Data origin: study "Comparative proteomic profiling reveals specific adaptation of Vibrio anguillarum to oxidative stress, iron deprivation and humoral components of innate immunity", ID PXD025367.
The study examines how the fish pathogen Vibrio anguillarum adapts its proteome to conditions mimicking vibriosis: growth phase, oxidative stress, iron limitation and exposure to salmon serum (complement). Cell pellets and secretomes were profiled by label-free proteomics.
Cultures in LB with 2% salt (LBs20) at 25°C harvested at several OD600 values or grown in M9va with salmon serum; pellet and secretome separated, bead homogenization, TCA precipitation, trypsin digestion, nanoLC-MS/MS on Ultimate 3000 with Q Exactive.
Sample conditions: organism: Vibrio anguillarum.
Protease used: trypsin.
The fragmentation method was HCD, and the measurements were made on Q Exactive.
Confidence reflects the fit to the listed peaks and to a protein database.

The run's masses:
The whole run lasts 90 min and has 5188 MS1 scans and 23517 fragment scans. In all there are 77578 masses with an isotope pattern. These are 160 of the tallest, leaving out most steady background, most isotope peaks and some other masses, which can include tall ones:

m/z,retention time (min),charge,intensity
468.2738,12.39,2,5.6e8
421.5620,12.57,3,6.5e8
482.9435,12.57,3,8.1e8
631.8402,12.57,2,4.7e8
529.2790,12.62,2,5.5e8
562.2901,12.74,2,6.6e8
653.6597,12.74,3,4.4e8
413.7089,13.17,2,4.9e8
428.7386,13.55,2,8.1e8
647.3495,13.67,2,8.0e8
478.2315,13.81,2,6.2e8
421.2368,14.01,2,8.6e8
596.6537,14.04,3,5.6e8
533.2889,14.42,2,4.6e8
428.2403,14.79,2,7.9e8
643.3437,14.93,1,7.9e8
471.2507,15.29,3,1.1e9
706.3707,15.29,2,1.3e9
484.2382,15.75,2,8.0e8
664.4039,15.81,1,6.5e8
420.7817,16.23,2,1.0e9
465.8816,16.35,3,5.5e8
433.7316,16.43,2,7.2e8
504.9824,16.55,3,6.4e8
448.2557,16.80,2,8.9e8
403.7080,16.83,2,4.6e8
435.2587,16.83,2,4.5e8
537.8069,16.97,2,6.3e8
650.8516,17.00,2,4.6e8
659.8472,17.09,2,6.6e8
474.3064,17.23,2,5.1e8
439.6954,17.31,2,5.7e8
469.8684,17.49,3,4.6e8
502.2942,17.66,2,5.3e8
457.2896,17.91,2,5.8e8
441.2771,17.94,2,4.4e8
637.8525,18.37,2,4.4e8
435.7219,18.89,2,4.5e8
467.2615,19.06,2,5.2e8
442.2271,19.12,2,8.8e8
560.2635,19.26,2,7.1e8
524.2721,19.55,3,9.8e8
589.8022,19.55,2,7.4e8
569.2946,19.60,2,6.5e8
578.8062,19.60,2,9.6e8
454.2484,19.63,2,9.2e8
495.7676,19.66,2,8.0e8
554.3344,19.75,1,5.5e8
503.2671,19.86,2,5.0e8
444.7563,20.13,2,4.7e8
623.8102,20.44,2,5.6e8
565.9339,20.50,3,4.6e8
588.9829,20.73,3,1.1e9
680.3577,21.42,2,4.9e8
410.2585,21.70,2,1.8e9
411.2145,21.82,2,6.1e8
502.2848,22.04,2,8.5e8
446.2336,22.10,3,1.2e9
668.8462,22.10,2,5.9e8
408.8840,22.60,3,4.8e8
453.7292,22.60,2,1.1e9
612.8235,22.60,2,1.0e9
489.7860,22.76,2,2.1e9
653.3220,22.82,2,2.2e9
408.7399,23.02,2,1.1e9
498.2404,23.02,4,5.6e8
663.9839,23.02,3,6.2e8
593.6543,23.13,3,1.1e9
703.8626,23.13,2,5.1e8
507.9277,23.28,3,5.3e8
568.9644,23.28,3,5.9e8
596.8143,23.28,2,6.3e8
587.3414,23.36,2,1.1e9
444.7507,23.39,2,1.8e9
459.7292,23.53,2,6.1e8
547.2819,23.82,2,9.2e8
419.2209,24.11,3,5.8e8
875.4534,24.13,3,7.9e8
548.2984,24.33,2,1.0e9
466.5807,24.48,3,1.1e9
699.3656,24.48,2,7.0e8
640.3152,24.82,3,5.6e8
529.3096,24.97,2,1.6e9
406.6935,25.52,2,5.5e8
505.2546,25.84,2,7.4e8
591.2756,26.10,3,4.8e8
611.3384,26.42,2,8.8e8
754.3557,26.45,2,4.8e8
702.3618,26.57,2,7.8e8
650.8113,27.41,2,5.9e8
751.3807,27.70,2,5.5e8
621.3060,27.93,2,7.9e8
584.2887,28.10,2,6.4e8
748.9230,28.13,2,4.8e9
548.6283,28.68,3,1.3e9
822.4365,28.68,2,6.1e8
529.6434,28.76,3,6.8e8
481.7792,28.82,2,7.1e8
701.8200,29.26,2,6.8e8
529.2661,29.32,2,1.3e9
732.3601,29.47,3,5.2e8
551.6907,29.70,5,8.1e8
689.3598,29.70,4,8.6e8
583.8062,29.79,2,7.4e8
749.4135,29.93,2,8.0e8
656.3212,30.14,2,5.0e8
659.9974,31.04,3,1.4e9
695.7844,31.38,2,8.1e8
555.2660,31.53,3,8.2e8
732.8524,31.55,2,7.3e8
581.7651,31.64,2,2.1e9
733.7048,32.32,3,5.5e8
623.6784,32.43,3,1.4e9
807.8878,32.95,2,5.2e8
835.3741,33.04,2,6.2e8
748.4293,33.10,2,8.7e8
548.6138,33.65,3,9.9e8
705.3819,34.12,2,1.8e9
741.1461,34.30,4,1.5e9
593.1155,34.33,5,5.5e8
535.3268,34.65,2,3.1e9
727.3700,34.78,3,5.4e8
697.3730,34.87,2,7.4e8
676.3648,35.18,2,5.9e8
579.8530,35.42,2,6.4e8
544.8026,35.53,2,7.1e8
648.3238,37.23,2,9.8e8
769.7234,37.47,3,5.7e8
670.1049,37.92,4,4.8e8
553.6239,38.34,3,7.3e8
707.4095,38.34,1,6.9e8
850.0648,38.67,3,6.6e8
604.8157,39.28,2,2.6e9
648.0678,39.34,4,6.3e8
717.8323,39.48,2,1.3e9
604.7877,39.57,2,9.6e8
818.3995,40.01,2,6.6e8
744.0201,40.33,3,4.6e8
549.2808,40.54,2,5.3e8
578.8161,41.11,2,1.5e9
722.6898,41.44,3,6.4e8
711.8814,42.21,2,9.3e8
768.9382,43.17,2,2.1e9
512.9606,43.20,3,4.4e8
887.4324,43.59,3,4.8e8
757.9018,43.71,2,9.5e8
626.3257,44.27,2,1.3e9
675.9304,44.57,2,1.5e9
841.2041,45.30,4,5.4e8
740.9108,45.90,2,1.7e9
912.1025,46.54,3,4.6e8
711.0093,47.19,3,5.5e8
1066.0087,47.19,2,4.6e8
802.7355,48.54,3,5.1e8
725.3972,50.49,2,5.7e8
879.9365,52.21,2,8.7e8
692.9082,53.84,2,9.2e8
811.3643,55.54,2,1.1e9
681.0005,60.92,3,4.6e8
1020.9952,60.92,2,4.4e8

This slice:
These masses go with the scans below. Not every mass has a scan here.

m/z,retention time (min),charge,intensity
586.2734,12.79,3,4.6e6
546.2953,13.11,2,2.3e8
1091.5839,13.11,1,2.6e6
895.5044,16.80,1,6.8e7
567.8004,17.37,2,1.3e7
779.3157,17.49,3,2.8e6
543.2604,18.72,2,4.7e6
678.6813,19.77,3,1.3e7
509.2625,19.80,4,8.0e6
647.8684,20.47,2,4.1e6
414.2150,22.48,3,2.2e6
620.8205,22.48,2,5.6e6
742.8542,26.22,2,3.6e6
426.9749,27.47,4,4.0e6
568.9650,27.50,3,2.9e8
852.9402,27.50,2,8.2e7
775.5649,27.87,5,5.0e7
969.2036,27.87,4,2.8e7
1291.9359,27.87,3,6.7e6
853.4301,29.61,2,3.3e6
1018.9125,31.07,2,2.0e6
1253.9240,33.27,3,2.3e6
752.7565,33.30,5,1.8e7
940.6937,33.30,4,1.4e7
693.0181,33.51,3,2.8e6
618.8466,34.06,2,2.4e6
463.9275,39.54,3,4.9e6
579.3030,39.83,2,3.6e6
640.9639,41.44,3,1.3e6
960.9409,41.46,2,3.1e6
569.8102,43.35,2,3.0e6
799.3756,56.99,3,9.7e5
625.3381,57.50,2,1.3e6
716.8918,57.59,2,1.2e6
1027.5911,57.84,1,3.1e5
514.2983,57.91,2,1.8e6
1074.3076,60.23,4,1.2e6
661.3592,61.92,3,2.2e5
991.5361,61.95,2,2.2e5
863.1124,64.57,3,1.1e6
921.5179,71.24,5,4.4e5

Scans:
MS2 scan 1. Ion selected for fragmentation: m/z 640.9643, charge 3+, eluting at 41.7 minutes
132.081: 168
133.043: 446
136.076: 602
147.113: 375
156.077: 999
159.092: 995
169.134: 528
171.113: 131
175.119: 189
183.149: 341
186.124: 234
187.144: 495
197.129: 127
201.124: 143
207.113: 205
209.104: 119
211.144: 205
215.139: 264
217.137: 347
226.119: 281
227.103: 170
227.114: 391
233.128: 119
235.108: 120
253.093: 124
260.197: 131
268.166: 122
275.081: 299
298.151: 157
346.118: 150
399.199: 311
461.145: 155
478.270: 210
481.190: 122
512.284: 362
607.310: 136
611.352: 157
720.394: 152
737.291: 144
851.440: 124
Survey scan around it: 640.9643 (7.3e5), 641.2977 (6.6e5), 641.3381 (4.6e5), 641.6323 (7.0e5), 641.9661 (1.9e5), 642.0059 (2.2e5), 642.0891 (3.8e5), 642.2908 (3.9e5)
ID: IDC[+57.0215]GGAYIGGC[+57.0215]WVLTAAH (confidence 90%)
Marked peaks: 156.077 y1 | 227.114 y2 | 298.151 y3 | 399.199 y4 | 512.284 y5 | 611.352 y6 | 737.291 b7 | 209.104 y2-H2O | 201.124 a2 | 275.081 C[+57.0215]GG internal | 346.118 C[+57.0215]GGA internal | 133.043 imm. C(cam) | 136.076 imm. Y | 159.092 imm. W

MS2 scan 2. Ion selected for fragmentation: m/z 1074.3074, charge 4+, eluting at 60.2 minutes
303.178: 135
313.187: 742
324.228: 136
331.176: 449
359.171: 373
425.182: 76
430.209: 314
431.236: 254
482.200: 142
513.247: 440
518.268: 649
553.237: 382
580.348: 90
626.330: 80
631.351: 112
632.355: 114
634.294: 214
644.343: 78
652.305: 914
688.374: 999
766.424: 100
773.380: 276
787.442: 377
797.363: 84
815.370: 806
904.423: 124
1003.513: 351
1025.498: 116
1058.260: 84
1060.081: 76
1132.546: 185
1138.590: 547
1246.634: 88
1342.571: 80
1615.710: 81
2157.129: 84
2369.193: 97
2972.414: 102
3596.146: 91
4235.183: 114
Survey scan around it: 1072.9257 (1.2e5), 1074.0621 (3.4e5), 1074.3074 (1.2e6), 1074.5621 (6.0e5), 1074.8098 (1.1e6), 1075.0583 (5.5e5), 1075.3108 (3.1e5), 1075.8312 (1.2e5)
ID: DHTQAVYPLLPGGFATLEMLPSKPGLWQLESEVGLSQQR as its M+1 isotope (confidence 85%); alternatively anything else (confidence 15%)
Marked peaks: 303.178 y2 | 431.236 y3 | 518.268 y4 | 631.351 y5 | 688.374 y6 | 787.442 y7 | 1003.513 y9 | 482.200 b4 | 553.237 b5 | 652.305 b6 | 815.370 b7 | 1025.498 b9 | 1138.590 b10 | 634.294 b6-H2O | 797.363 b7-H2O | 313.187 PSK internal | 324.228 PLL internal | 359.171 PGGF internal | 430.209 PGGFA internal | 580.348 PSKPGL internal | 632.355 y5 iso1

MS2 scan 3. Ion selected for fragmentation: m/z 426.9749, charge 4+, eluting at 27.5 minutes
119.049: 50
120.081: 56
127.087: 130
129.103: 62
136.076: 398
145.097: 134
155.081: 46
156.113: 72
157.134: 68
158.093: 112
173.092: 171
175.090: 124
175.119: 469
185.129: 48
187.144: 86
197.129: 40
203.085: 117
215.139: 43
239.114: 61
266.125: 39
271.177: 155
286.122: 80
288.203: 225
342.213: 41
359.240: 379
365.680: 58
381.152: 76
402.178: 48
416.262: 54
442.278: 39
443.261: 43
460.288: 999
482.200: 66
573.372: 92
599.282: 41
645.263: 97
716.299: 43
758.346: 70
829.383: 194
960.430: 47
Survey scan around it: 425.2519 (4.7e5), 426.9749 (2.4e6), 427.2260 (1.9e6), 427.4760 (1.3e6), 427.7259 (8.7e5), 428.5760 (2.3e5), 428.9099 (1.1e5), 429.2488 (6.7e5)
ID: YTHQDIAMATITALR (confidence 99%)
Marked peaks: 175.119 y1 | 288.203 y2 | 359.240 y3 | 460.288 y4 | 573.372 y5 | 402.178 b3 | 645.263 b5 | 758.346 b6 | 829.383 b7 | 960.430 b8 | 158.093 y1-NH3 | 271.177 y2-NH3 | 342.213 y3-NH3 | 442.278 y4-H2O | 443.261 y4-NH3 | 145.097 AT-CO internal | 155.081 AT-H2O internal | 157.134 IA-CO internal | 173.092 AT internal | 175.090 AM-CO internal | 185.129 IA internal | 187.144 TI-CO internal | 197.129 TI-H2O internal | 203.085 AM internal | 215.139 TI internal | 239.114 TH internal | 266.125 HQ internal | 381.152 HQD internal | 482.200 THQD internal | 136.076 imm. Y

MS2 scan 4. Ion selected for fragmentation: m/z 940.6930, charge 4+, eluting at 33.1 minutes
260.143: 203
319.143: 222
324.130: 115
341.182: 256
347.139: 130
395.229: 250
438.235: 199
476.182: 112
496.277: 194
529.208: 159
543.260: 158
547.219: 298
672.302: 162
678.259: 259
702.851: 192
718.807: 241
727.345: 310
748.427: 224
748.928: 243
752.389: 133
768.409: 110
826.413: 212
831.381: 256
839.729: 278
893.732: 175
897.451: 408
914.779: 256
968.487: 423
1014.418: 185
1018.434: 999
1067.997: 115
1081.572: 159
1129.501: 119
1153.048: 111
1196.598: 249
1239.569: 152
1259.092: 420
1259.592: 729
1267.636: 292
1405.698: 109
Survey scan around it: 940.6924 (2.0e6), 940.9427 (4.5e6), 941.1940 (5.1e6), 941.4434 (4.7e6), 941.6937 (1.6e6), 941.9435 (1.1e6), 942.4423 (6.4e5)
ID: GSCVEAMKPDPKPDGLSEHYDVHADIAAVCQTFTK (confidence 99%)
Marked peaks: 395.229 y3 | 496.277 y4 | 727.345 y6 | 826.413 y7 | 897.451 y8 | 968.487 y9 | 1081.572 y10 | 1196.598 y11 | 1267.636 y12 | 702.851 y13++ | 752.389 y14++ | 1067.997 y19++ | 1153.048 y21++ | 1259.092 y23++ | 839.729 y23+++ | 914.779 y25+++ | 347.139 b4 | 476.182 b5 | 547.219 b6 | 678.259 b7 | 1018.434 b10 | 893.732 b25+++ | 529.208 b6-H2O | 319.143 a4 | 260.143 MK internal | 324.130 HAD internal | 341.182 KPD internal | 438.235 KPDP internal | 1259.592 y23++ iso1

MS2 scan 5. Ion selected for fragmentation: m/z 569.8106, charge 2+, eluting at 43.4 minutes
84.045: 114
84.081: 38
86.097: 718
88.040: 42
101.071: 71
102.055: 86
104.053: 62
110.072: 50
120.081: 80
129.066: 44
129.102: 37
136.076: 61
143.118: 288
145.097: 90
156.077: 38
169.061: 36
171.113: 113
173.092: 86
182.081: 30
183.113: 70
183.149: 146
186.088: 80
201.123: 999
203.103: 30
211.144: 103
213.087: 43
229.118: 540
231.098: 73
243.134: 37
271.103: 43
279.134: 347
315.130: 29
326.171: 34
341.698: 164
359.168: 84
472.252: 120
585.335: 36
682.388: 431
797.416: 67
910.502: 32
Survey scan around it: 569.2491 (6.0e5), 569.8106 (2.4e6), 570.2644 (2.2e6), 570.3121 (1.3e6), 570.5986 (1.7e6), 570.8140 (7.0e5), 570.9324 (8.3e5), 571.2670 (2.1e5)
ID: no reliable match

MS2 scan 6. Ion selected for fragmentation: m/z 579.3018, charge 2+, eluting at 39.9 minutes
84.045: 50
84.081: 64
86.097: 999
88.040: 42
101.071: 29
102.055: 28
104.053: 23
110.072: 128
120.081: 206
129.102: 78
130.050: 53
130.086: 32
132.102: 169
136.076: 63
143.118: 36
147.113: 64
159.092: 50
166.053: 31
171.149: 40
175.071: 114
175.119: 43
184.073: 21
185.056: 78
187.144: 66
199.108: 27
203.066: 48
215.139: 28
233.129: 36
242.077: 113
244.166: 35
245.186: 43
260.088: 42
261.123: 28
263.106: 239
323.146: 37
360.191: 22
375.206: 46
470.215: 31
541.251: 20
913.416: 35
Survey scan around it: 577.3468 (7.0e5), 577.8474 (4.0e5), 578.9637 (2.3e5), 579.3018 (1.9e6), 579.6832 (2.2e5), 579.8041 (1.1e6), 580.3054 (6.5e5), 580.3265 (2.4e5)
ID: DSGLANHFAIL (confidence 55%); alternatively anything else (confidence 45%)
Marked peaks: 132.102 y1 | 245.186 y2 | 203.066 b2 | 260.088 b3 | 913.416 b9 | 185.056 b2-H2O | 242.077 b3-H2O | 88.040 a1 | 175.071 a2 | 323.146 ANH internal | 470.215 ANHF internal | 86.097 imm. L/I | 110.072 imm. H | 120.081 imm. F

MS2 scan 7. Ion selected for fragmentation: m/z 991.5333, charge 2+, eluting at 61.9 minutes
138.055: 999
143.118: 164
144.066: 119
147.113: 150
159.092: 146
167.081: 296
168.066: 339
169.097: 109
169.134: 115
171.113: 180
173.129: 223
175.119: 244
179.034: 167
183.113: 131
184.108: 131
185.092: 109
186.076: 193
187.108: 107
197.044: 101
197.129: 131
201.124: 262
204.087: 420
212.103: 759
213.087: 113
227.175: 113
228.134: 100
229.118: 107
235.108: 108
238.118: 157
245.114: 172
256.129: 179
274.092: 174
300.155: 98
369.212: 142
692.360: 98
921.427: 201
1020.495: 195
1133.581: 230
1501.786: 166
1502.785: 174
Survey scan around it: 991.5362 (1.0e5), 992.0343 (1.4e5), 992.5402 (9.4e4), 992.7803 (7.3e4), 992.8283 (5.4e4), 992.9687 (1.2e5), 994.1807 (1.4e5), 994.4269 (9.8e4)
ID: GLVPNPSALLVNDMLAMAR (confidence 90%)
Marked peaks: 175.119 y1 | 692.360 y6 | 921.427 y8 | 1020.495 y9 | 1133.581 y10 | 1501.786 y14 | 171.113 b2 | 143.118 a2 | 1502.785 y14 iso1

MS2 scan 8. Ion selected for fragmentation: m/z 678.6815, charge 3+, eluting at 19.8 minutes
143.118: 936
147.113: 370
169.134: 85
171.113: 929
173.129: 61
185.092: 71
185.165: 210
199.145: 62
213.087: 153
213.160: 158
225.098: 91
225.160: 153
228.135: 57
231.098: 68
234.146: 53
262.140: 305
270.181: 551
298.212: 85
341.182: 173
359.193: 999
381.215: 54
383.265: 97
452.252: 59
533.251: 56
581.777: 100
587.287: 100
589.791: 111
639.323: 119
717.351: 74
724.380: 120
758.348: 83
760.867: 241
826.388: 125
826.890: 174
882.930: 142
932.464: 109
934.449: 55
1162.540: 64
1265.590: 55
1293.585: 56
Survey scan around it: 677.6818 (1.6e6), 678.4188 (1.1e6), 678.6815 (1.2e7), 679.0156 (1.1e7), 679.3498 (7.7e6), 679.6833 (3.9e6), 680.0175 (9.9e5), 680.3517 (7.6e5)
ID: AVVLMSHLGRPDGNPMPDK (confidence 99%)
Marked peaks: 147.113 y1 | 262.140 y2 | 359.193 y3 | 587.287 y5 | 758.348 y7 | 717.351 y13++ | 760.867 y14++ | 826.388 y15++ | 882.930 y16++ | 932.464 y17++ | 171.113 b2 | 270.181 b3 | 383.265 b4 | 724.380 b14++ | 341.182 y3-H2O | 143.118 a2 | 185.092 PD-CO internal | 185.165 VL-CO internal | 199.145 VV internal | 213.087 PD internal | 213.160 VL internal | 225.098 SH internal | 826.890 y15++ iso1

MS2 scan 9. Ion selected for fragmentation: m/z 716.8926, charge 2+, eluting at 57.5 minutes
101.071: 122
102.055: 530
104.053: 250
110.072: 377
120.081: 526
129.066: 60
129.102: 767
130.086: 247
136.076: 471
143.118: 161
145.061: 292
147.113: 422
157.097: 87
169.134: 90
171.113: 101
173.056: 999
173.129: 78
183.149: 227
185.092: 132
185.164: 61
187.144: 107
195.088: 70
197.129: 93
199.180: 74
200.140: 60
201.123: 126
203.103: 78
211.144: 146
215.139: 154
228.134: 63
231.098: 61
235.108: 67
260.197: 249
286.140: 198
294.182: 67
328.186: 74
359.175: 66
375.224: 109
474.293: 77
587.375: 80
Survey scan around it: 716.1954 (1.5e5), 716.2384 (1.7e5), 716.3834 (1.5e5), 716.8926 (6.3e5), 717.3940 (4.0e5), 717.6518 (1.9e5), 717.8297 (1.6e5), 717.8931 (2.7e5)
ID: [+43.0058]-ELTTNMIIVDLK (confidence 45%); alternatively [+43.0058]-ELTTNMILVDLK (confidence 45%)
These differ only by I and L, which have the same mass.
Marked peaks (top candidate): 147.113 y1 | 260.197 y2 | 375.224 y3 | 474.293 y4 | 587.375 y5 | 173.056 b1 | 286.140 b2 | 129.102 y1-H2O | 130.086 y1-NH3 | 145.061 a1 | 328.186 IVD internal | 359.175 NMI internal | 102.055 imm. E | 104.053 imm. M

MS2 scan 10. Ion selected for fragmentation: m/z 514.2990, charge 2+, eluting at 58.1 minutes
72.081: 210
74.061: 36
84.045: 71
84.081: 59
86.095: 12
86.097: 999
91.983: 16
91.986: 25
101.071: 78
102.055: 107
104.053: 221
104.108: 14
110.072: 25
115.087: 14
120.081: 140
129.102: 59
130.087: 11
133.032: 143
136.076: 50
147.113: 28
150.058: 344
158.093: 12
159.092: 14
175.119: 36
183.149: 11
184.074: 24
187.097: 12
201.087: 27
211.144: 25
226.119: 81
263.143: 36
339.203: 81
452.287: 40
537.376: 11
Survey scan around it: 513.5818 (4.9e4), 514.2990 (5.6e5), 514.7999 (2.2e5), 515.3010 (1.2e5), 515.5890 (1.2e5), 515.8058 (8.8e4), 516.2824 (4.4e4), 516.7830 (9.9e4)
ID: IPQLIAEIM (confidence 98%)
Marked peaks: 150.058 y1 | 263.143 y2 | 211.144 b2 | 339.203 b3 | 452.287 b4 | 183.149 a2 | 201.087 AE internal | 226.119 PQ internal | 84.045 imm. E-H2O | 86.097 imm. L/I | 101.071 imm. Q | 102.055 imm. E | 104.053 imm. M

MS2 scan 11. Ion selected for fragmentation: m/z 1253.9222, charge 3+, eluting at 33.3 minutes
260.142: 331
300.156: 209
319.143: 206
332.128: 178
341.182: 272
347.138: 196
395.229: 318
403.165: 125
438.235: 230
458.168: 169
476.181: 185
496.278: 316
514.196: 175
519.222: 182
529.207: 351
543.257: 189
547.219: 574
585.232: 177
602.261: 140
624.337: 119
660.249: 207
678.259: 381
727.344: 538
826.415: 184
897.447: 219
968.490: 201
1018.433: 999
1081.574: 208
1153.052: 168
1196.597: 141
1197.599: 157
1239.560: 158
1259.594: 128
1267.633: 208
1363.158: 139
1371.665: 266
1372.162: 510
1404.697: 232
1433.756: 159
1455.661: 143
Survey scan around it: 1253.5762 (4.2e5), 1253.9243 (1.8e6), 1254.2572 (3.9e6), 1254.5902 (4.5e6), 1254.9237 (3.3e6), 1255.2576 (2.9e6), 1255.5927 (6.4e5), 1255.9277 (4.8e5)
The same neutral mass as scan 4, in a different charge state and at about the same time. Recurring here: scan 4's y6, y7, y8, y9, y10, y11, y12 and y21++.
ID: GSCVEAMKPDPKPDGLSEHYDVHADIAAVCQTFTK (confidence 98%)
Marked peaks: 395.229 y3 | 496.278 y4 | 624.337 y5 | 727.344 y6 | 826.415 y7 | 897.447 y8 | 968.490 y9 | 1081.574 y10 | 1196.597 y11 | 1267.633 y12 | 1404.697 y13 | 1153.052 y21++ | 1371.665 y25++ | 347.138 b4 | 476.181 b5 | 547.219 b6 | 678.259 b7 | 1018.433 b10 | 1455.661 b14 | 1363.158 y25-NH3++ | 458.168 b5-H2O | 529.207 b6-H2O | 660.249 b7-H2O | 319.143 a4 | 519.222 a6 | 260.142 MK internal | 300.156 VEA internal | 332.128 CVE internal | 341.182 KPD internal | 403.165 CVEA internal | 438.235 KPDP internal | 1197.599 y11 iso1 | 1372.162 y25++ iso1

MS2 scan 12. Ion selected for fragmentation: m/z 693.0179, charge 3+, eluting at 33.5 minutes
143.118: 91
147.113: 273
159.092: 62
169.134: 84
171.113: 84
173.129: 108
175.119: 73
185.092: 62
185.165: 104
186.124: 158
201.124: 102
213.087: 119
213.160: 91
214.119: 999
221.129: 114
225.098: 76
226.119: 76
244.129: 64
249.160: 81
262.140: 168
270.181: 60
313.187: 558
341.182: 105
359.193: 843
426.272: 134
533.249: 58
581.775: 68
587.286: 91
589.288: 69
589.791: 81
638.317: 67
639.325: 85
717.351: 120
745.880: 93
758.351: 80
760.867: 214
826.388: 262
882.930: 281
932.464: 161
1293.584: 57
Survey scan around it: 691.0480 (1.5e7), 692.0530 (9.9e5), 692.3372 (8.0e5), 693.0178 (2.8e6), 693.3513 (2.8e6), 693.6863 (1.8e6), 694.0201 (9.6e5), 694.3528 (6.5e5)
Compared with scan 8, this peptide measures about 43.01 Da heavier. The peaks in common include scan 8's y3, y5, y7, y13++, y14++, y15++, y16++ and y17++. Moved by the same mass, divided by the ion's charge: scan 8's b2 to 214.119, b3 to 313.187, b4 to 426.272, b14++ to 745.880.
ID: [+43.0058]-AVVLMSHLGRPDGNPMPDK (confidence 90%)
Marked peaks: 147.113 y1 | 262.140 y2 | 359.193 y3 | 587.286 y5 | 758.351 y7 | 717.351 y13++ | 760.867 y14++ | 826.388 y15++ | 882.930 y16++ | 932.464 y17++ | 214.119 b2 | 313.187 b3 | 426.272 b4 | 745.880 b14++ | 244.129 y2-H2O | 341.182 y3-H2O | 186.124 a2 | 143.118 LG-CO internal | 171.113 LG internal | 185.092 PD-CO internal | 185.165 VL-CO internal | 213.087 PD internal | 213.160 VL internal | 225.098 SH internal

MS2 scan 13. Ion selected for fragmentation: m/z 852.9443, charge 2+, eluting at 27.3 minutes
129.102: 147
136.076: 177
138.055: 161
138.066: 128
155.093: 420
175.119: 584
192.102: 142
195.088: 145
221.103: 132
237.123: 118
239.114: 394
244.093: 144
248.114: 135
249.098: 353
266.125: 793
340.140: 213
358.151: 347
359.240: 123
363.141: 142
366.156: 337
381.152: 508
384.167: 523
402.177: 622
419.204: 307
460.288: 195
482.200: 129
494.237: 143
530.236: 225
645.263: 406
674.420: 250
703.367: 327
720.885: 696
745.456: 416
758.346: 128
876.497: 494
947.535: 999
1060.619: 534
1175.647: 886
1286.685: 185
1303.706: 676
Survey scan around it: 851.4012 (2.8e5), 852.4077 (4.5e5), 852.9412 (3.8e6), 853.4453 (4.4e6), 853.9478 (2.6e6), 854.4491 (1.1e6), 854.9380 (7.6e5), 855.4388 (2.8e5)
Same neutral mass as scan 3, at another charge and at about the same time. The peaks in common include that scan's b3, b5, b6, y1, y3 and y4.
ID: YTHQDIAMATITALR (confidence 99%)
Marked peaks: 175.119 y1 | 359.240 y3 | 460.288 y4 | 674.420 y6 | 745.456 y7 | 876.497 y8 | 947.535 y9 | 1060.619 y10 | 1175.647 y11 | 1303.706 y12 | 720.885 y13++ | 402.177 b3 | 530.236 b4 | 645.263 b5 | 758.346 b6 | 1286.685 y12-NH3 | 384.167 b3-H2O | 237.123 a2 | 221.103 TH-H2O internal | 239.114 TH internal | 244.093 QD internal | 266.125 HQ internal | 381.152 HQD internal | 482.200 THQD internal | 494.237 HQDI internal | 136.076 imm. Y

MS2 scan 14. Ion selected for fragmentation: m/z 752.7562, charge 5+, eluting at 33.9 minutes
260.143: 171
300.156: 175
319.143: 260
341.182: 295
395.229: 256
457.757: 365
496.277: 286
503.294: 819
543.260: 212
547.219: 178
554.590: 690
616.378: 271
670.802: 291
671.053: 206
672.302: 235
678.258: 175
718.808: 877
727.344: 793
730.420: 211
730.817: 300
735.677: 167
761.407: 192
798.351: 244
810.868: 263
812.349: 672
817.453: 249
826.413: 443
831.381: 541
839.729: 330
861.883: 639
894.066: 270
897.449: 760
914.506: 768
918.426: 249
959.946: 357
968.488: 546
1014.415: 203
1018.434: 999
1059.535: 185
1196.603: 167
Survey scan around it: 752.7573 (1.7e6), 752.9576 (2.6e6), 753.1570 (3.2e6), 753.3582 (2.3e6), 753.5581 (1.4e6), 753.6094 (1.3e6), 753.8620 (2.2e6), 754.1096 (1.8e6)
The same neutral mass as scan 11, in a different charge state. The peaks in common include that scan's b10, y3, y4, y6, y7, y8, y9 and y11.
ID: GSCVEAMKPDPKPDGLSEHYDVHADIAAVCQTFTK (confidence 90%)
Marked peaks: 395.229 y3 | 496.277 y4 | 727.344 y6 | 826.413 y7 | 897.449 y8 | 968.488 y9 | 1196.603 y11 | 839.729 y23+++ | 547.219 b6 | 678.258 b7 | 1018.434 b10 | 300.156 VEA internal | 341.182 KPD internal

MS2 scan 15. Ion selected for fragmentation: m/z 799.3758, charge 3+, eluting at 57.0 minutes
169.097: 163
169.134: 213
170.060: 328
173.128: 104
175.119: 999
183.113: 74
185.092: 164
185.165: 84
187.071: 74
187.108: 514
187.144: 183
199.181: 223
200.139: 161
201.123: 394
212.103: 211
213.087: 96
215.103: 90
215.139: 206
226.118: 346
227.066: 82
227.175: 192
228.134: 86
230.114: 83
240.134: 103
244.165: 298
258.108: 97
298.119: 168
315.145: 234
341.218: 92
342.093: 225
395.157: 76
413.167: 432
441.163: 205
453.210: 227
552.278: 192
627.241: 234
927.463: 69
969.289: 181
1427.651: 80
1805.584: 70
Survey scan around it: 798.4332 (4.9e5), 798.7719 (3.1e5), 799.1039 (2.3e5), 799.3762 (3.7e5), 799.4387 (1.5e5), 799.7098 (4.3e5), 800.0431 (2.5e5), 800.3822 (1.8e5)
ID: [-17.0265]-QDDVWQTLAGEKDDFLVYDR (confidence 90%)
Marked peaks: 175.119 y1 | 453.210 y3 | 552.278 y4 | 927.463 y7 | 227.066 b2 | 342.093 b3 | 441.163 b4 | 627.241 b5 | 413.167 a4 | 258.108 AGE internal

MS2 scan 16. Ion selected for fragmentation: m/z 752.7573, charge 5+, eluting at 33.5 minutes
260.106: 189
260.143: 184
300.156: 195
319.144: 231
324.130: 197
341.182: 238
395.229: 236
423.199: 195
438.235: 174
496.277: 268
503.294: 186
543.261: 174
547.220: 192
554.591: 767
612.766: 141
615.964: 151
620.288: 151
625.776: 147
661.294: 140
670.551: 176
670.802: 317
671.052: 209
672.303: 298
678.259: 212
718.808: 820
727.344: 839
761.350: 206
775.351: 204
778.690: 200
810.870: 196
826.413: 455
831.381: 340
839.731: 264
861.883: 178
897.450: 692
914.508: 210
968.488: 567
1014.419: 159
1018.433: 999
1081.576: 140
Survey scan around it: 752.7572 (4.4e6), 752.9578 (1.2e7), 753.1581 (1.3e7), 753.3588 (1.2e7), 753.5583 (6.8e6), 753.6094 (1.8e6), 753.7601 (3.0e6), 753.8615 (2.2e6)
Same neutral mass as scan 11, in a different charge state and at about the same time. The peaks in common include that scan's b10, y3, y4, y6, y7, y8, y9 and y10.
ID: GSCVEAMKPDPKPDGLSEHYDVHADIAAVCQTFTK (confidence 90%)
Marked peaks: 395.229 y3 | 496.277 y4 | 727.344 y6 | 826.413 y7 | 897.450 y8 | 968.488 y9 | 1081.576 y10 | 839.731 y23+++ | 547.220 b6 | 678.259 b7 | 1018.433 b10 | 260.143 MK internal | 300.156 VEA internal | 324.130 HAD internal | 341.182 KPD internal | 423.199 DVHA internal | 438.235 KPDP internal

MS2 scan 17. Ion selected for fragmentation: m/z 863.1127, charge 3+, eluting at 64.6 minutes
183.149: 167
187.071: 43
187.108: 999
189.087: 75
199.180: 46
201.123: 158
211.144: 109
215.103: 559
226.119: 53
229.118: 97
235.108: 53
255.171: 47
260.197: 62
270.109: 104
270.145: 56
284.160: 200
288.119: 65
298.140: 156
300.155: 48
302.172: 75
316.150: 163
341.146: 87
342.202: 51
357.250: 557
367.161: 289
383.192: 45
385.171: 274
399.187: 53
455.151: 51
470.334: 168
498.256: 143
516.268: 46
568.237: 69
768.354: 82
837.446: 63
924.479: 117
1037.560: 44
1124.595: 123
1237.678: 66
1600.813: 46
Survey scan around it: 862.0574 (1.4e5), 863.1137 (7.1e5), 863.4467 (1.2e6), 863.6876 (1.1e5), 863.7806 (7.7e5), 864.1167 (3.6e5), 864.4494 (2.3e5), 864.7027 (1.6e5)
ID: DVTSLLDATASFELSLSHDDIPIK (confidence 99%)
Marked peaks: 260.197 y2 | 357.250 y3 | 470.334 y4 | 837.446 y7 | 924.479 y8 | 1037.560 y9 | 1124.595 y10 | 1237.678 y11 | 1600.813 y14 | 215.103 b2 | 316.150 b3 | 516.268 b5 | 298.140 b3-H2O | 385.171 b4-H2O | 498.256 b5-H2O | 187.108 a2 | 183.149 IP-CO internal | 187.071 DA internal | 189.087 TS internal | 201.123 VT internal | 211.144 IP internal | 229.118 LD internal | 235.108 SF internal | 270.109 DAT-H2O internal | 284.160 TSL-H2O internal | 288.119 DAT internal | 300.155 LDA internal | 302.172 TSL internal | 342.202 LLD internal | 455.151 SHDD internal

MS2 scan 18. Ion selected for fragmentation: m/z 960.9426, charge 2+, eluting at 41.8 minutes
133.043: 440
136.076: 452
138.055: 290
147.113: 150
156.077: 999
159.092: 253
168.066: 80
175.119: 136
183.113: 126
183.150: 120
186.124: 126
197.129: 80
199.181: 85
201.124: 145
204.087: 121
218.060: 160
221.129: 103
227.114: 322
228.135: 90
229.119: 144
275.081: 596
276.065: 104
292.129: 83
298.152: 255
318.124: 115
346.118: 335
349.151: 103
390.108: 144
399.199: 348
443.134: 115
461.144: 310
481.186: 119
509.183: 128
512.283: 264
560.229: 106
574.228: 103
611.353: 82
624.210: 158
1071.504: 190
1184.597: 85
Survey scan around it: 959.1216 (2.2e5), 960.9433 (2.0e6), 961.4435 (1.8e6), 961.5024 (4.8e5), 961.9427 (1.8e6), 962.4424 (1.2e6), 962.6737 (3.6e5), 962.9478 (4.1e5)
The same neutral mass as scan 1, in a different charge state and at about the same time. The peaks in common include scan 1's y1, y2, y3, y4, y5 and y6.
ID: IDC[+57.0215]GGAYIGGC[+57.0215]WVLTAAH (confidence 99%)
Marked peaks: 156.077 y1 | 227.114 y2 | 298.152 y3 | 399.199 y4 | 512.283 y5 | 611.353 y6 | 1071.504 y10 | 1184.597 y11 | 229.119 b2 | 574.228 b6 | 201.124 a2 | 218.060 C[+57.0215]G internal | 228.135 IGG internal | 275.081 C[+57.0215]GG internal | 276.065 DC[+57.0215] internal | 292.129 GAY internal | 346.118 C[+57.0215]GGA internal | 349.151 GGAY internal | 390.108 DC[+57.0215]GG internal | 133.043 imm. C(cam) | 136.076 imm. Y | 159.092 imm. W

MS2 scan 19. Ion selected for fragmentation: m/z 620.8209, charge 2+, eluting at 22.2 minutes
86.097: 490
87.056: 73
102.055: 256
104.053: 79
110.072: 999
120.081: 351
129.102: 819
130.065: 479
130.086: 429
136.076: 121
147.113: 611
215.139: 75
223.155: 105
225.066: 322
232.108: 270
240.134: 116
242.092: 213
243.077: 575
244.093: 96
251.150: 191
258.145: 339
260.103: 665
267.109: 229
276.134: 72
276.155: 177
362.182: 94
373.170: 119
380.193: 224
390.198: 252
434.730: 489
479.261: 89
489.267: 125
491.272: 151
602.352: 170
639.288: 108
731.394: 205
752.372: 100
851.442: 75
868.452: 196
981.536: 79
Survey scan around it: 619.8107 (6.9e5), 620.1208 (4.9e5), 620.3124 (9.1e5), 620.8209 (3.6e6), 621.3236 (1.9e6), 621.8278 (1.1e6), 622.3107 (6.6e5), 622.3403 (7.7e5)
ID: HLVEC[+57.0215]LVDAGK (confidence 85%); alternatively HLEVC[+57.0215]LVDAGK (confidence 10%)
Two adjacent residues could be the other way round.
Marked peaks (top candidate): 147.113 y1 | 390.198 y4 | 489.267 y5 | 602.352 y6 | 251.150 b2 | 479.261 b4 | 639.288 b5 | 752.372 b6 | 851.442 b7 | 129.102 y1-H2O | 130.086 y1-NH3 | 258.145 y3-NH3 | 373.170 y4-NH3 | 223.155 a2 | 244.093 DAG internal | 86.097 imm. L/I | 102.055 imm. E | 110.072 imm. H

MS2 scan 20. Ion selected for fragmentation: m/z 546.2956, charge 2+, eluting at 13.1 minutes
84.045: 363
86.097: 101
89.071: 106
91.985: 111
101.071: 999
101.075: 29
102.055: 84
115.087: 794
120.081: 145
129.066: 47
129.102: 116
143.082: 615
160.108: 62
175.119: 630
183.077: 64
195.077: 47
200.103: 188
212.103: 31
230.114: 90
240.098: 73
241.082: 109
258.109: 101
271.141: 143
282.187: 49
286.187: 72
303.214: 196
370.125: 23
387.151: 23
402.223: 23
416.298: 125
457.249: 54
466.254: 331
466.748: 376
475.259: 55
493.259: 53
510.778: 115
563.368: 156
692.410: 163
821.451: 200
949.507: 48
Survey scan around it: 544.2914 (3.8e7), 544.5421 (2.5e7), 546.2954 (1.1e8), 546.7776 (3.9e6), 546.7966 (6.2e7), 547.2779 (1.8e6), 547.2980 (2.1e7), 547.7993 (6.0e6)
ID: AAQEEFIKR (confidence 99%)
Marked peaks: 175.119 y1 | 303.214 y2 | 416.298 y3 | 563.368 y4 | 282.187 y4++ | 692.410 y5 | 821.451 y6 | 949.507 y7 | 475.259 y7++ | 510.778 y8++ | 143.082 b2 | 271.141 b3 | 286.187 y2-NH3 | 402.223 y6-H2O++ | 466.254 y7-H2O++ | 466.748 y7-NH3++ | 115.087 a2 | 200.103 AQ internal | 230.114 QE-CO internal | 240.098 QE-H2O internal | 258.109 QE internal | 387.151 QEE internal | 84.045 imm. E-H2O | 86.097 imm. L/I | 101.071 imm. Q | 102.055 imm. E | 120.081 imm. F

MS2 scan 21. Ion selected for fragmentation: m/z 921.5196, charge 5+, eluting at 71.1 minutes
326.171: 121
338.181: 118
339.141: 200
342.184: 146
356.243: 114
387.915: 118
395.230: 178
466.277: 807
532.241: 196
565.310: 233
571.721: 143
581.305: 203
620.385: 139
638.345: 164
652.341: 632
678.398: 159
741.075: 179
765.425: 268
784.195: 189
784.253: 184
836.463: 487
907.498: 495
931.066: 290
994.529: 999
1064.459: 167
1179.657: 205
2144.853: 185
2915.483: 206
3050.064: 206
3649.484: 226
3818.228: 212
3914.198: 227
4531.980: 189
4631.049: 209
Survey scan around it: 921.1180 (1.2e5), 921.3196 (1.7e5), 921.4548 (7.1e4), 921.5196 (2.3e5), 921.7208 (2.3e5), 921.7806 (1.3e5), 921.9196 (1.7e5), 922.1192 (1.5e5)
ID: unknown

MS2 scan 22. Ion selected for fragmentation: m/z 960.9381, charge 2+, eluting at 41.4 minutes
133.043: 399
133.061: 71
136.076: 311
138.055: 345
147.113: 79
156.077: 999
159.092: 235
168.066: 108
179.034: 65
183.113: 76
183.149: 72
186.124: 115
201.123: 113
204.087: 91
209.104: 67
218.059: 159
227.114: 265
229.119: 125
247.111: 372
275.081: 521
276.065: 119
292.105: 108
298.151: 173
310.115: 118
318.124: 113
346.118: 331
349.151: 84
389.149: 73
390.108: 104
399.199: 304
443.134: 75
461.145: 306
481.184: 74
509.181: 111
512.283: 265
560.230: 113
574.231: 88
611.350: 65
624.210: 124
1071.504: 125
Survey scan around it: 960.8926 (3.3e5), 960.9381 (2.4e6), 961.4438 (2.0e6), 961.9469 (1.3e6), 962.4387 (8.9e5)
The same precursor as scan 18 and at about the same time. The peaks in common include scan 18's b6, y1, y2, y3, y4, y5, y6 and y10.
ID: IDC[+57.0215]GGAYIGGC[+57.0215]WVLTAAH (confidence 99%)
Marked peaks: 156.077 y1 | 227.114 y2 | 298.151 y3 | 399.199 y4 | 512.283 y5 | 611.350 y6 | 1071.504 y10 | 229.119 b2 | 389.149 b3 | 574.231 b6 | 209.104 y2-H2O | 201.123 a2 | 218.059 C[+57.0215]G internal | 275.081 C[+57.0215]GG internal | 276.065 DC[+57.0215] internal | 346.118 C[+57.0215]GGA internal | 349.151 GGAY internal | 390.108 DC[+57.0215]GG internal | 133.043 imm. C(cam) | 136.076 imm. Y | 159.092 imm. W

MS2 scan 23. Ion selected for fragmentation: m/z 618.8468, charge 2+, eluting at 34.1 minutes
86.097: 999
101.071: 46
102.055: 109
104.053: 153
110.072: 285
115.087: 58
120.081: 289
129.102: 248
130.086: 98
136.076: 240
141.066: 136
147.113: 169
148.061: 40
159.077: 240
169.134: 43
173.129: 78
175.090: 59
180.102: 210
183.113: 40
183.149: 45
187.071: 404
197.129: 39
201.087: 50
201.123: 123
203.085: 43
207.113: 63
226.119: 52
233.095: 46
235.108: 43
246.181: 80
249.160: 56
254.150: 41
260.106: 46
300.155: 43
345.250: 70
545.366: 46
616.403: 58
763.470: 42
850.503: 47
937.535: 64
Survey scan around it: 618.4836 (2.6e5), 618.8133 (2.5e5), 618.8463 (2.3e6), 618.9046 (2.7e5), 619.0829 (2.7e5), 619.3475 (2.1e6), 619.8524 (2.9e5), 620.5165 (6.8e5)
ID: GELSSFASIVVK (confidence 99%)
Marked peaks: 147.113 y1 | 246.181 y2 | 345.250 y3 | 545.366 y5 | 616.403 y6 | 763.470 y7 | 850.503 y8 | 937.535 y9 | 187.071 b2 | 300.155 b3 | 129.102 y1-H2O | 130.086 y1-NH3 | 159.077 a2 | 173.129 LS-CO internal | 183.113 LS-H2O internal | 201.123 LS internal | 207.113 SF-CO internal | 235.108 SF internal | 86.097 imm. L/I | 102.055 imm. E | 120.081 imm. F

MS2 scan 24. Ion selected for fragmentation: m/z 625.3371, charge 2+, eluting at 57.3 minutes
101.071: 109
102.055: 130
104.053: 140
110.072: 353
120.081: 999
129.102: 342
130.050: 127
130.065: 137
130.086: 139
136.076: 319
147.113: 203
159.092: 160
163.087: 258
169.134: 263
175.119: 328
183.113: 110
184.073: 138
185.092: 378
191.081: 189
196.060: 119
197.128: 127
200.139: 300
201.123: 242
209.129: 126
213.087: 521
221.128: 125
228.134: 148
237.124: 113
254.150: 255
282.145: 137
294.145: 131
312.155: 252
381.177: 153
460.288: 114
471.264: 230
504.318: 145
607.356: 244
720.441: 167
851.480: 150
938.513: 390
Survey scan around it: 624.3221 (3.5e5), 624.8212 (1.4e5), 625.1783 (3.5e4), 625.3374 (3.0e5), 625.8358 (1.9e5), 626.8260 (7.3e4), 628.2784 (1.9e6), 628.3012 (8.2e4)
ID: DPVSMLFSVVR (confidence 99%)
Marked peaks: 175.119 y1 | 460.288 y4 | 607.356 y5 | 720.441 y6 | 851.480 y7 | 938.513 y8 | 213.087 b2 | 312.155 b3 | 294.145 b3-H2O | 381.177 b4-H2O | 185.092 a2 | 169.134 PV-CO internal | 197.128 PV internal | 104.053 imm. M | 120.081 imm. F

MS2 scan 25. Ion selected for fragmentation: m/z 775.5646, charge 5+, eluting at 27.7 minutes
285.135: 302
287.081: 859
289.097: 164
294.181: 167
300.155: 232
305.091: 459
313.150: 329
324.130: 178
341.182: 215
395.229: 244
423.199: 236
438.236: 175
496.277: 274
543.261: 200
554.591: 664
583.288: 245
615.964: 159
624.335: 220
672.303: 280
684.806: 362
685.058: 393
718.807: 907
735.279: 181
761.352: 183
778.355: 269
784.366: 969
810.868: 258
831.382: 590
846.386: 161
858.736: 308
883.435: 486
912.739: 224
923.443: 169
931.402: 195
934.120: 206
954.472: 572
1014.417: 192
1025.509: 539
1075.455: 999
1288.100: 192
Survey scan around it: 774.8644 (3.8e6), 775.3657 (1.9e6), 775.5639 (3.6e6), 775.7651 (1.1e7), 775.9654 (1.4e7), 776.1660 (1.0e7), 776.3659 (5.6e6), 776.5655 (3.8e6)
Against scan 11, this peptide measures about 114.04 Da heavier. The peaks in common include that scan's y3, y4 and y5.
ID: GSC[+57.0215]VEAMKPDPKPDGLSEHYDVHADIAAVC[+57.0215]QTFTK (confidence 90%)
Marked peaks: 395.229 y3 | 496.277 y4 | 624.335 y5 | 784.366 y6 | 883.435 y7 | 954.472 y8 | 1025.509 y9 | 858.736 y23+++ | 305.091 b3 | 735.279 b7 | 1075.455 b10 | 912.739 b25+++ | 287.081 b3-H2O | 289.097 C[+57.0215]Q internal | 300.155 VEA internal | 324.130 HAD internal | 341.182 KPD internal | 423.199 DVHA internal | 438.236 KPDP internal

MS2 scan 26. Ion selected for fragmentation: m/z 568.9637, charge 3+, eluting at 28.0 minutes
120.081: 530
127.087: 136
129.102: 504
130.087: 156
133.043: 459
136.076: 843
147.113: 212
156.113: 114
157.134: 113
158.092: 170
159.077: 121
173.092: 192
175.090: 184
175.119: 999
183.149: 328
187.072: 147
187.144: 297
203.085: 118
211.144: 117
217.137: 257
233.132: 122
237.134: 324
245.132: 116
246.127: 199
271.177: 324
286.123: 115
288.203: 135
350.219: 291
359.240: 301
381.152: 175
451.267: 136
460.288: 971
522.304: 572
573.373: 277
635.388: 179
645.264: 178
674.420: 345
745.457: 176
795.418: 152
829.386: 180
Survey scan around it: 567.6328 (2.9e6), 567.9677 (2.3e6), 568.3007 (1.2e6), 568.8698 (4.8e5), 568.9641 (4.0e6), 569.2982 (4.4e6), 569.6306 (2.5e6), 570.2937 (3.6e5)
Same neutral mass as scan 3, in a different charge state. The peaks in common include scan 3's b5, b7, y1, y2, y3, y4 and y5.
ID: YTHQDIAMATITALR (confidence 99%)
Marked peaks: 175.119 y1 | 288.203 y2 | 359.240 y3 | 460.288 y4 | 573.373 y5 | 674.420 y6 | 745.457 y7 | 645.264 b5 | 829.386 b7 | 158.092 y1-NH3 | 271.177 y2-NH3 | 522.304 y10-NH3++ | 173.092 AT internal | 175.090 AM-CO internal | 203.085 AM internal | 381.152 HQD internal | 136.076 imm. Y

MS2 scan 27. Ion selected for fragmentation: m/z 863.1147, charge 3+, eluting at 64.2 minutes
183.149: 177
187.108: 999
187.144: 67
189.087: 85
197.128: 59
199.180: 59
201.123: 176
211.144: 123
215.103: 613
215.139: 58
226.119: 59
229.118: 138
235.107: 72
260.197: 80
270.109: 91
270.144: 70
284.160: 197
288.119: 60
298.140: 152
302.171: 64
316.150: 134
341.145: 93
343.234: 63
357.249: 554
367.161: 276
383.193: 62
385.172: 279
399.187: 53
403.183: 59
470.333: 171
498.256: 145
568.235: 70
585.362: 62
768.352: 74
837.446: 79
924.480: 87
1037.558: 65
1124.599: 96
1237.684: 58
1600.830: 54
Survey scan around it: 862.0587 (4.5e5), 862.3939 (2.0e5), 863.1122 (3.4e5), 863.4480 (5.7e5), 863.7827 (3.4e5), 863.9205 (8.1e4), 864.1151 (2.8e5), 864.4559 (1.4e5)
The same precursor as scan 17 and at about the same time. The peaks in common include scan 17's y3, y4, y7, y8, y9, y10, y11 and y14.
ID: DVTSLLDATASFELSLSHDDIPIK (confidence 99%)
Marked peaks: 260.197 y2 | 357.249 y3 | 470.333 y4 | 585.362 y5 | 837.446 y7 | 924.480 y8 | 1037.558 y9 | 1124.599 y10 | 1237.684 y11 | 1600.830 y14 | 215.103 b2 | 316.150 b3 | 403.183 b4 | 298.140 b3-H2O | 385.172 b4-H2O | 498.256 b5-H2O | 187.108 a2 | 183.149 IP-CO internal | 189.087 TS internal | 201.123 VT internal | 211.144 IP internal | 229.118 LD internal | 235.107 SF internal | 270.109 DAT-H2O internal | 284.160 TSL-H2O internal | 288.119 DAT internal | 302.171 TSL internal

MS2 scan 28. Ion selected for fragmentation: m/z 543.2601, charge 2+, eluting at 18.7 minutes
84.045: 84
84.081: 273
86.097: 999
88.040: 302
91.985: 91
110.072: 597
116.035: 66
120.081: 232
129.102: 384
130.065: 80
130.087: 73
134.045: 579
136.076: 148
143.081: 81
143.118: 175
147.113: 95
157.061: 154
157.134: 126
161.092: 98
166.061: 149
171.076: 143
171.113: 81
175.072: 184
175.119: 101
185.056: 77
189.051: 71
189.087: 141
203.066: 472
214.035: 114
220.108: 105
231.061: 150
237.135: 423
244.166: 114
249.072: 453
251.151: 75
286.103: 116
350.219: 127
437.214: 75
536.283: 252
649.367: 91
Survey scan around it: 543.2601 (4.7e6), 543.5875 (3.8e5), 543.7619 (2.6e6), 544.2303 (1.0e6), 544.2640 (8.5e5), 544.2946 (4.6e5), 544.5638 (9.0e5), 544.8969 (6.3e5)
ID: VHLDAITSDD (confidence 99%)
Marked peaks: 134.045 y1 | 249.072 y2 | 237.135 b2 | 350.219 b3 | 536.283 b5 | 649.367 b6 | 116.035 y1-H2O | 231.061 y2-H2O | 161.092 TS-CO internal | 171.076 TS-H2O internal | 175.072 SD-CO internal | 185.056 SD-H2O internal | 189.087 TS internal | 203.066 SD internal | 251.151 HL internal | 437.214 HLDA internal | 86.097 imm. L/I | 88.040 imm. D | 110.072 imm. H

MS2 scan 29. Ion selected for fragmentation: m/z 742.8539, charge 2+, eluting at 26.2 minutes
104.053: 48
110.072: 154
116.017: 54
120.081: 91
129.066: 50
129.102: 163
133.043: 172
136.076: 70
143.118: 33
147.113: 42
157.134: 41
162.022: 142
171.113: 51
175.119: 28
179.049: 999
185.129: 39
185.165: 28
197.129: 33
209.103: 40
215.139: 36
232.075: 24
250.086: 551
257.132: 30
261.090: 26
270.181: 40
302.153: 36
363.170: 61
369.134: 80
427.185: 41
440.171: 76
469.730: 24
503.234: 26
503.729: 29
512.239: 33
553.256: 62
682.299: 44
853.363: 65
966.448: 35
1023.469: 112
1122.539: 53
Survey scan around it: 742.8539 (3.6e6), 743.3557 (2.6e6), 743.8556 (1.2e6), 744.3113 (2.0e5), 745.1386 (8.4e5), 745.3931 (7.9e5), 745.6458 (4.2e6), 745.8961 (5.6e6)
ID: C[+57.0215]AHALENGLGVIAC[+57.0215] (confidence 99%)
Marked peaks: 179.049 y1 | 250.086 y2 | 363.170 y3 | 232.075 b2 | 369.134 b3 | 440.171 b4 | 553.256 b5 | 682.299 b6 | 853.363 b8 | 427.185 b8++ | 966.448 b9 | 1023.469 b10 | 512.239 b10++ | 1122.539 b11 | 503.234 b10-H2O++ | 503.729 b10-NH3++ | 133.043 a1 | 143.118 GL-CO internal | 157.134 AL-CO internal | 171.113 GL internal | 185.129 AL internal | 209.103 AH internal | 270.181 LGV internal | 110.072 imm. H

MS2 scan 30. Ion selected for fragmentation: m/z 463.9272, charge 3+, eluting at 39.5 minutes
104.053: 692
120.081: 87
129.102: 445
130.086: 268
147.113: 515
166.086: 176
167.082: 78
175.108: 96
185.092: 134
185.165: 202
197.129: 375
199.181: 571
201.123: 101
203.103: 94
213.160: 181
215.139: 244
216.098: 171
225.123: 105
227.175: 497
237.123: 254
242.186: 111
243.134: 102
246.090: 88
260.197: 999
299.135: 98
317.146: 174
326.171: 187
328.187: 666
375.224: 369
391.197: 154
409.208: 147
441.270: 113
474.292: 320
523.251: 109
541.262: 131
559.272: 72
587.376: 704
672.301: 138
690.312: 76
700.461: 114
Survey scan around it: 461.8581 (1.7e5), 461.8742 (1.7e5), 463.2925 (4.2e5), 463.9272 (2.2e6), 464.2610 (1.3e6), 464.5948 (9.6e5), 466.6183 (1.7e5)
ID: ELTTNMIIVDLK (confidence 50%); alternatively ELTTNMILVDLK (confidence 50%)
These differ only by I and L, which have the same mass.
Marked peaks (top candidate): 147.113 y1 | 260.197 y2 | 375.224 y3 | 474.292 y4 | 587.376 y5 | 700.461 y6 | 243.134 b2 | 559.272 b5 | 690.312 b6 | 129.102 y1-H2O | 130.086 y1-NH3 | 242.186 y2-H2O | 225.123 b2-H2O | 326.171 b3-H2O | 541.262 b5-H2O | 672.301 b6-H2O | 215.139 a2 | 175.108 TT-CO internal | 185.092 TT-H2O internal | 185.165 IV-CO internal | 199.181 II-CO internal | 203.103 TT internal | 213.160 IV internal | 216.098 TN internal | 227.175 II internal | 246.090 NM internal | 299.135 TTN-H2O internal | 317.146 TTN internal | 328.187 IVD internal | 441.270 IIVD internal | 104.053 imm. M

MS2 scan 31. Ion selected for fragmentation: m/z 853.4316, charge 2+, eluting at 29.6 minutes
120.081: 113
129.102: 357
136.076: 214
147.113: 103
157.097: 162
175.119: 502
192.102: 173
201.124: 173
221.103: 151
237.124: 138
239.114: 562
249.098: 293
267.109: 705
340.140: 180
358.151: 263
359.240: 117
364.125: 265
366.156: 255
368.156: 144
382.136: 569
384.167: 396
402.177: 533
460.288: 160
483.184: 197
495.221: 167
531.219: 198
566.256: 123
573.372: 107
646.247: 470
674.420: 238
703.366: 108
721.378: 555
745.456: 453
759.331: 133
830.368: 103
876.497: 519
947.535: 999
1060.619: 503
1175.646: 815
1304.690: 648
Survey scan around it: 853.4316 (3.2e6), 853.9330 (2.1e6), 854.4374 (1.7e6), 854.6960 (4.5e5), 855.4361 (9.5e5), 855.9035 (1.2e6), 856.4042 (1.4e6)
Compared with scan 13, the neutral mass is about 0.97 Da heavier. Recurring here: that scan's y3, y4, y6, y7, y8, y9, y10 and y11. Moved by the same mass, divided by the ion's charge: scan 13's b4 to 531.219, b5 to 646.247, b6 to 759.331, y12 to 1304.690, y13++ to 721.378.
ID: YTHQ[+0.9840]DIAMATITALR (confidence 99%)
Marked peaks: 175.119 y1 | 359.240 y3 | 460.288 y4 | 573.372 y5 | 674.420 y6 | 745.456 y7 | 876.497 y8 | 947.535 y9 | 1060.619 y10 | 1175.646 y11 | 1304.690 y12 | 721.378 y13++ | 402.177 b3 | 531.219 b4 | 646.247 b5 | 759.331 b6 | 830.368 b7 | 384.167 b3-H2O | 237.124 a2 | 221.103 TH-H2O internal | 239.114 TH internal | 267.109 HQ[+0.9840] internal | 368.156 THQ[+0.9840] internal | 382.136 HQ[+0.9840]D internal | 483.184 THQ[+0.9840]D internal | 495.221 HQ[+0.9840]DI internal | 136.076 imm. Y

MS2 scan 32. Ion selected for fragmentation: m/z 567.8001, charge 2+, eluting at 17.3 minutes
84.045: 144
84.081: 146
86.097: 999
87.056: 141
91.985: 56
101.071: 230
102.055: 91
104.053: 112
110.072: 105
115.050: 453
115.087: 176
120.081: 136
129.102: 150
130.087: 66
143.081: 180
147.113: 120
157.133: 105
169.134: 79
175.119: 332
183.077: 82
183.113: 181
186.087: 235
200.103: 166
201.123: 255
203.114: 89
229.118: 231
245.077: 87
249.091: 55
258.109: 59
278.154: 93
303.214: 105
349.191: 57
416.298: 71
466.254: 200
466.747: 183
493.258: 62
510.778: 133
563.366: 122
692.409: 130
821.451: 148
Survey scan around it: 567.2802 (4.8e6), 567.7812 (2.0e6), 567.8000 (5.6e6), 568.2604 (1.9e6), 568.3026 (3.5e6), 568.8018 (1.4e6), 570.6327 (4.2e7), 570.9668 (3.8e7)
Against scan 20, this peptide measures about 43.01 Da heavier. Recurring here: scan 20's y1, y2, y3, y4, y5, y6 and y8++. Shifted by that mass: that scan's b2 to 186.087.
ID: [+43.0058]-AAQEEFIKR (confidence 85%); alternatively anything else (confidence 15%)
Marked peaks: 175.119 y1 | 303.214 y2 | 416.298 y3 | 563.366 y4 | 692.409 y5 | 821.451 y6 | 510.778 y8++ | 115.050 b1 | 186.087 b2 | 466.254 y7-H2O++ | 466.747 y7-NH3++ | 87.056 a1 | 200.103 AQ internal | 258.109 QE internal | 84.045 imm. E-H2O | 84.081 imm. K-NH3 | 86.097 imm. L/I | 101.071 imm. Q | 102.055 imm. E | 120.081 imm. F

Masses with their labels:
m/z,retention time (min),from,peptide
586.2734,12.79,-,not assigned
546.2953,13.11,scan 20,AAQEEFIKR
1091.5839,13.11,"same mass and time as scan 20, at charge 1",AAQEEFIKR
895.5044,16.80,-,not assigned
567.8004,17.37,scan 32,[+43.0058]-AAQEEFIKR
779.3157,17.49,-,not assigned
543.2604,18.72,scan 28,VHLDAITSDD
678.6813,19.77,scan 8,AVVLMSHLGRPDGNPMPDK
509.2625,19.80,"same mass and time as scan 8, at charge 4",AVVLMSHLGRPDGNPMPDK
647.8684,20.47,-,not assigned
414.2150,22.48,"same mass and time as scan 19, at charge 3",HLVEC[+57.0215]LVDAGK
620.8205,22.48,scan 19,HLVEC[+57.0215]LVDAGK
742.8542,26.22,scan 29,C[+57.0215]AHALENGLGVIAC[+57.0215]
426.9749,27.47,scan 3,YTHQDIAMATITALR
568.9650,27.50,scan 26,YTHQDIAMATITALR
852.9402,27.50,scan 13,YTHQDIAMATITALR
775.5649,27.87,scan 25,GSC[+57.0215]VEAMKPDPKPDGLSEHYDVHADIAAVC[+57.0215]QTFTK
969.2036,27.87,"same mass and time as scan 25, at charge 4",GSC[+57.0215]VEAMKPDPKPDGLSEHYDVHADIAAVC[+57.0215]QTFTK
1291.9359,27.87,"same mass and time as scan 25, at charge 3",GSC[+57.0215]VEAMKPDPKPDGLSEHYDVHADIAAVC[+57.0215]QTFTK
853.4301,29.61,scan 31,YTHQ[+0.9840]DIAMATITALR
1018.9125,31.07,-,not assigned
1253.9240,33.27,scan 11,GSCVEAMKPDPKPDGLSEHYDVHADIAAVCQTFTK
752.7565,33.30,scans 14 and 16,GSCVEAMKPDPKPDGLSEHYDVHADIAAVCQTFTK
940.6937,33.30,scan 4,GSCVEAMKPDPKPDGLSEHYDVHADIAAVCQTFTK
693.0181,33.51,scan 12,[+43.0058]-AVVLMSHLGRPDGNPMPDK
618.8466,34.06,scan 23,GELSSFASIVVK
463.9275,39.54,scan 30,ELTTNMIIVDLK (I or L uncertain)
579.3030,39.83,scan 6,DSGLANHFAIL (uncertain)
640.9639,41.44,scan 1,IDC[+57.0215]GGAYIGGC[+57.0215]WVLTAAH
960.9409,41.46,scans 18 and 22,IDC[+57.0215]GGAYIGGC[+57.0215]WVLTAAH
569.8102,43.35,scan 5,not assigned
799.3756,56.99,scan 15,[-17.0265]-QDDVWQTLAGEKDDFLVYDR
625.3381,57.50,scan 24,DPVSMLFSVVR
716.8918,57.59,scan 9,[+43.0058]-ELTTNMIIVDLK (I or L uncertain)
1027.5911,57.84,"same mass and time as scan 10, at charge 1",IPQLIAEIM
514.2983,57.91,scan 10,IPQLIAEIM
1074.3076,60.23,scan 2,DHTQAVYPLLPGGFATLEMLPSKPGLWQLESEVGLSQQR as its M+1 isotope
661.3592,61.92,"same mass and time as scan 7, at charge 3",GLVPNPSALLVNDMLAMAR
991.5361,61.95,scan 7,GLVPNPSALLVNDMLAMAR
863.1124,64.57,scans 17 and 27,DVTSLLDATASFELSLSHDDIPIK
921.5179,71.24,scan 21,not assigned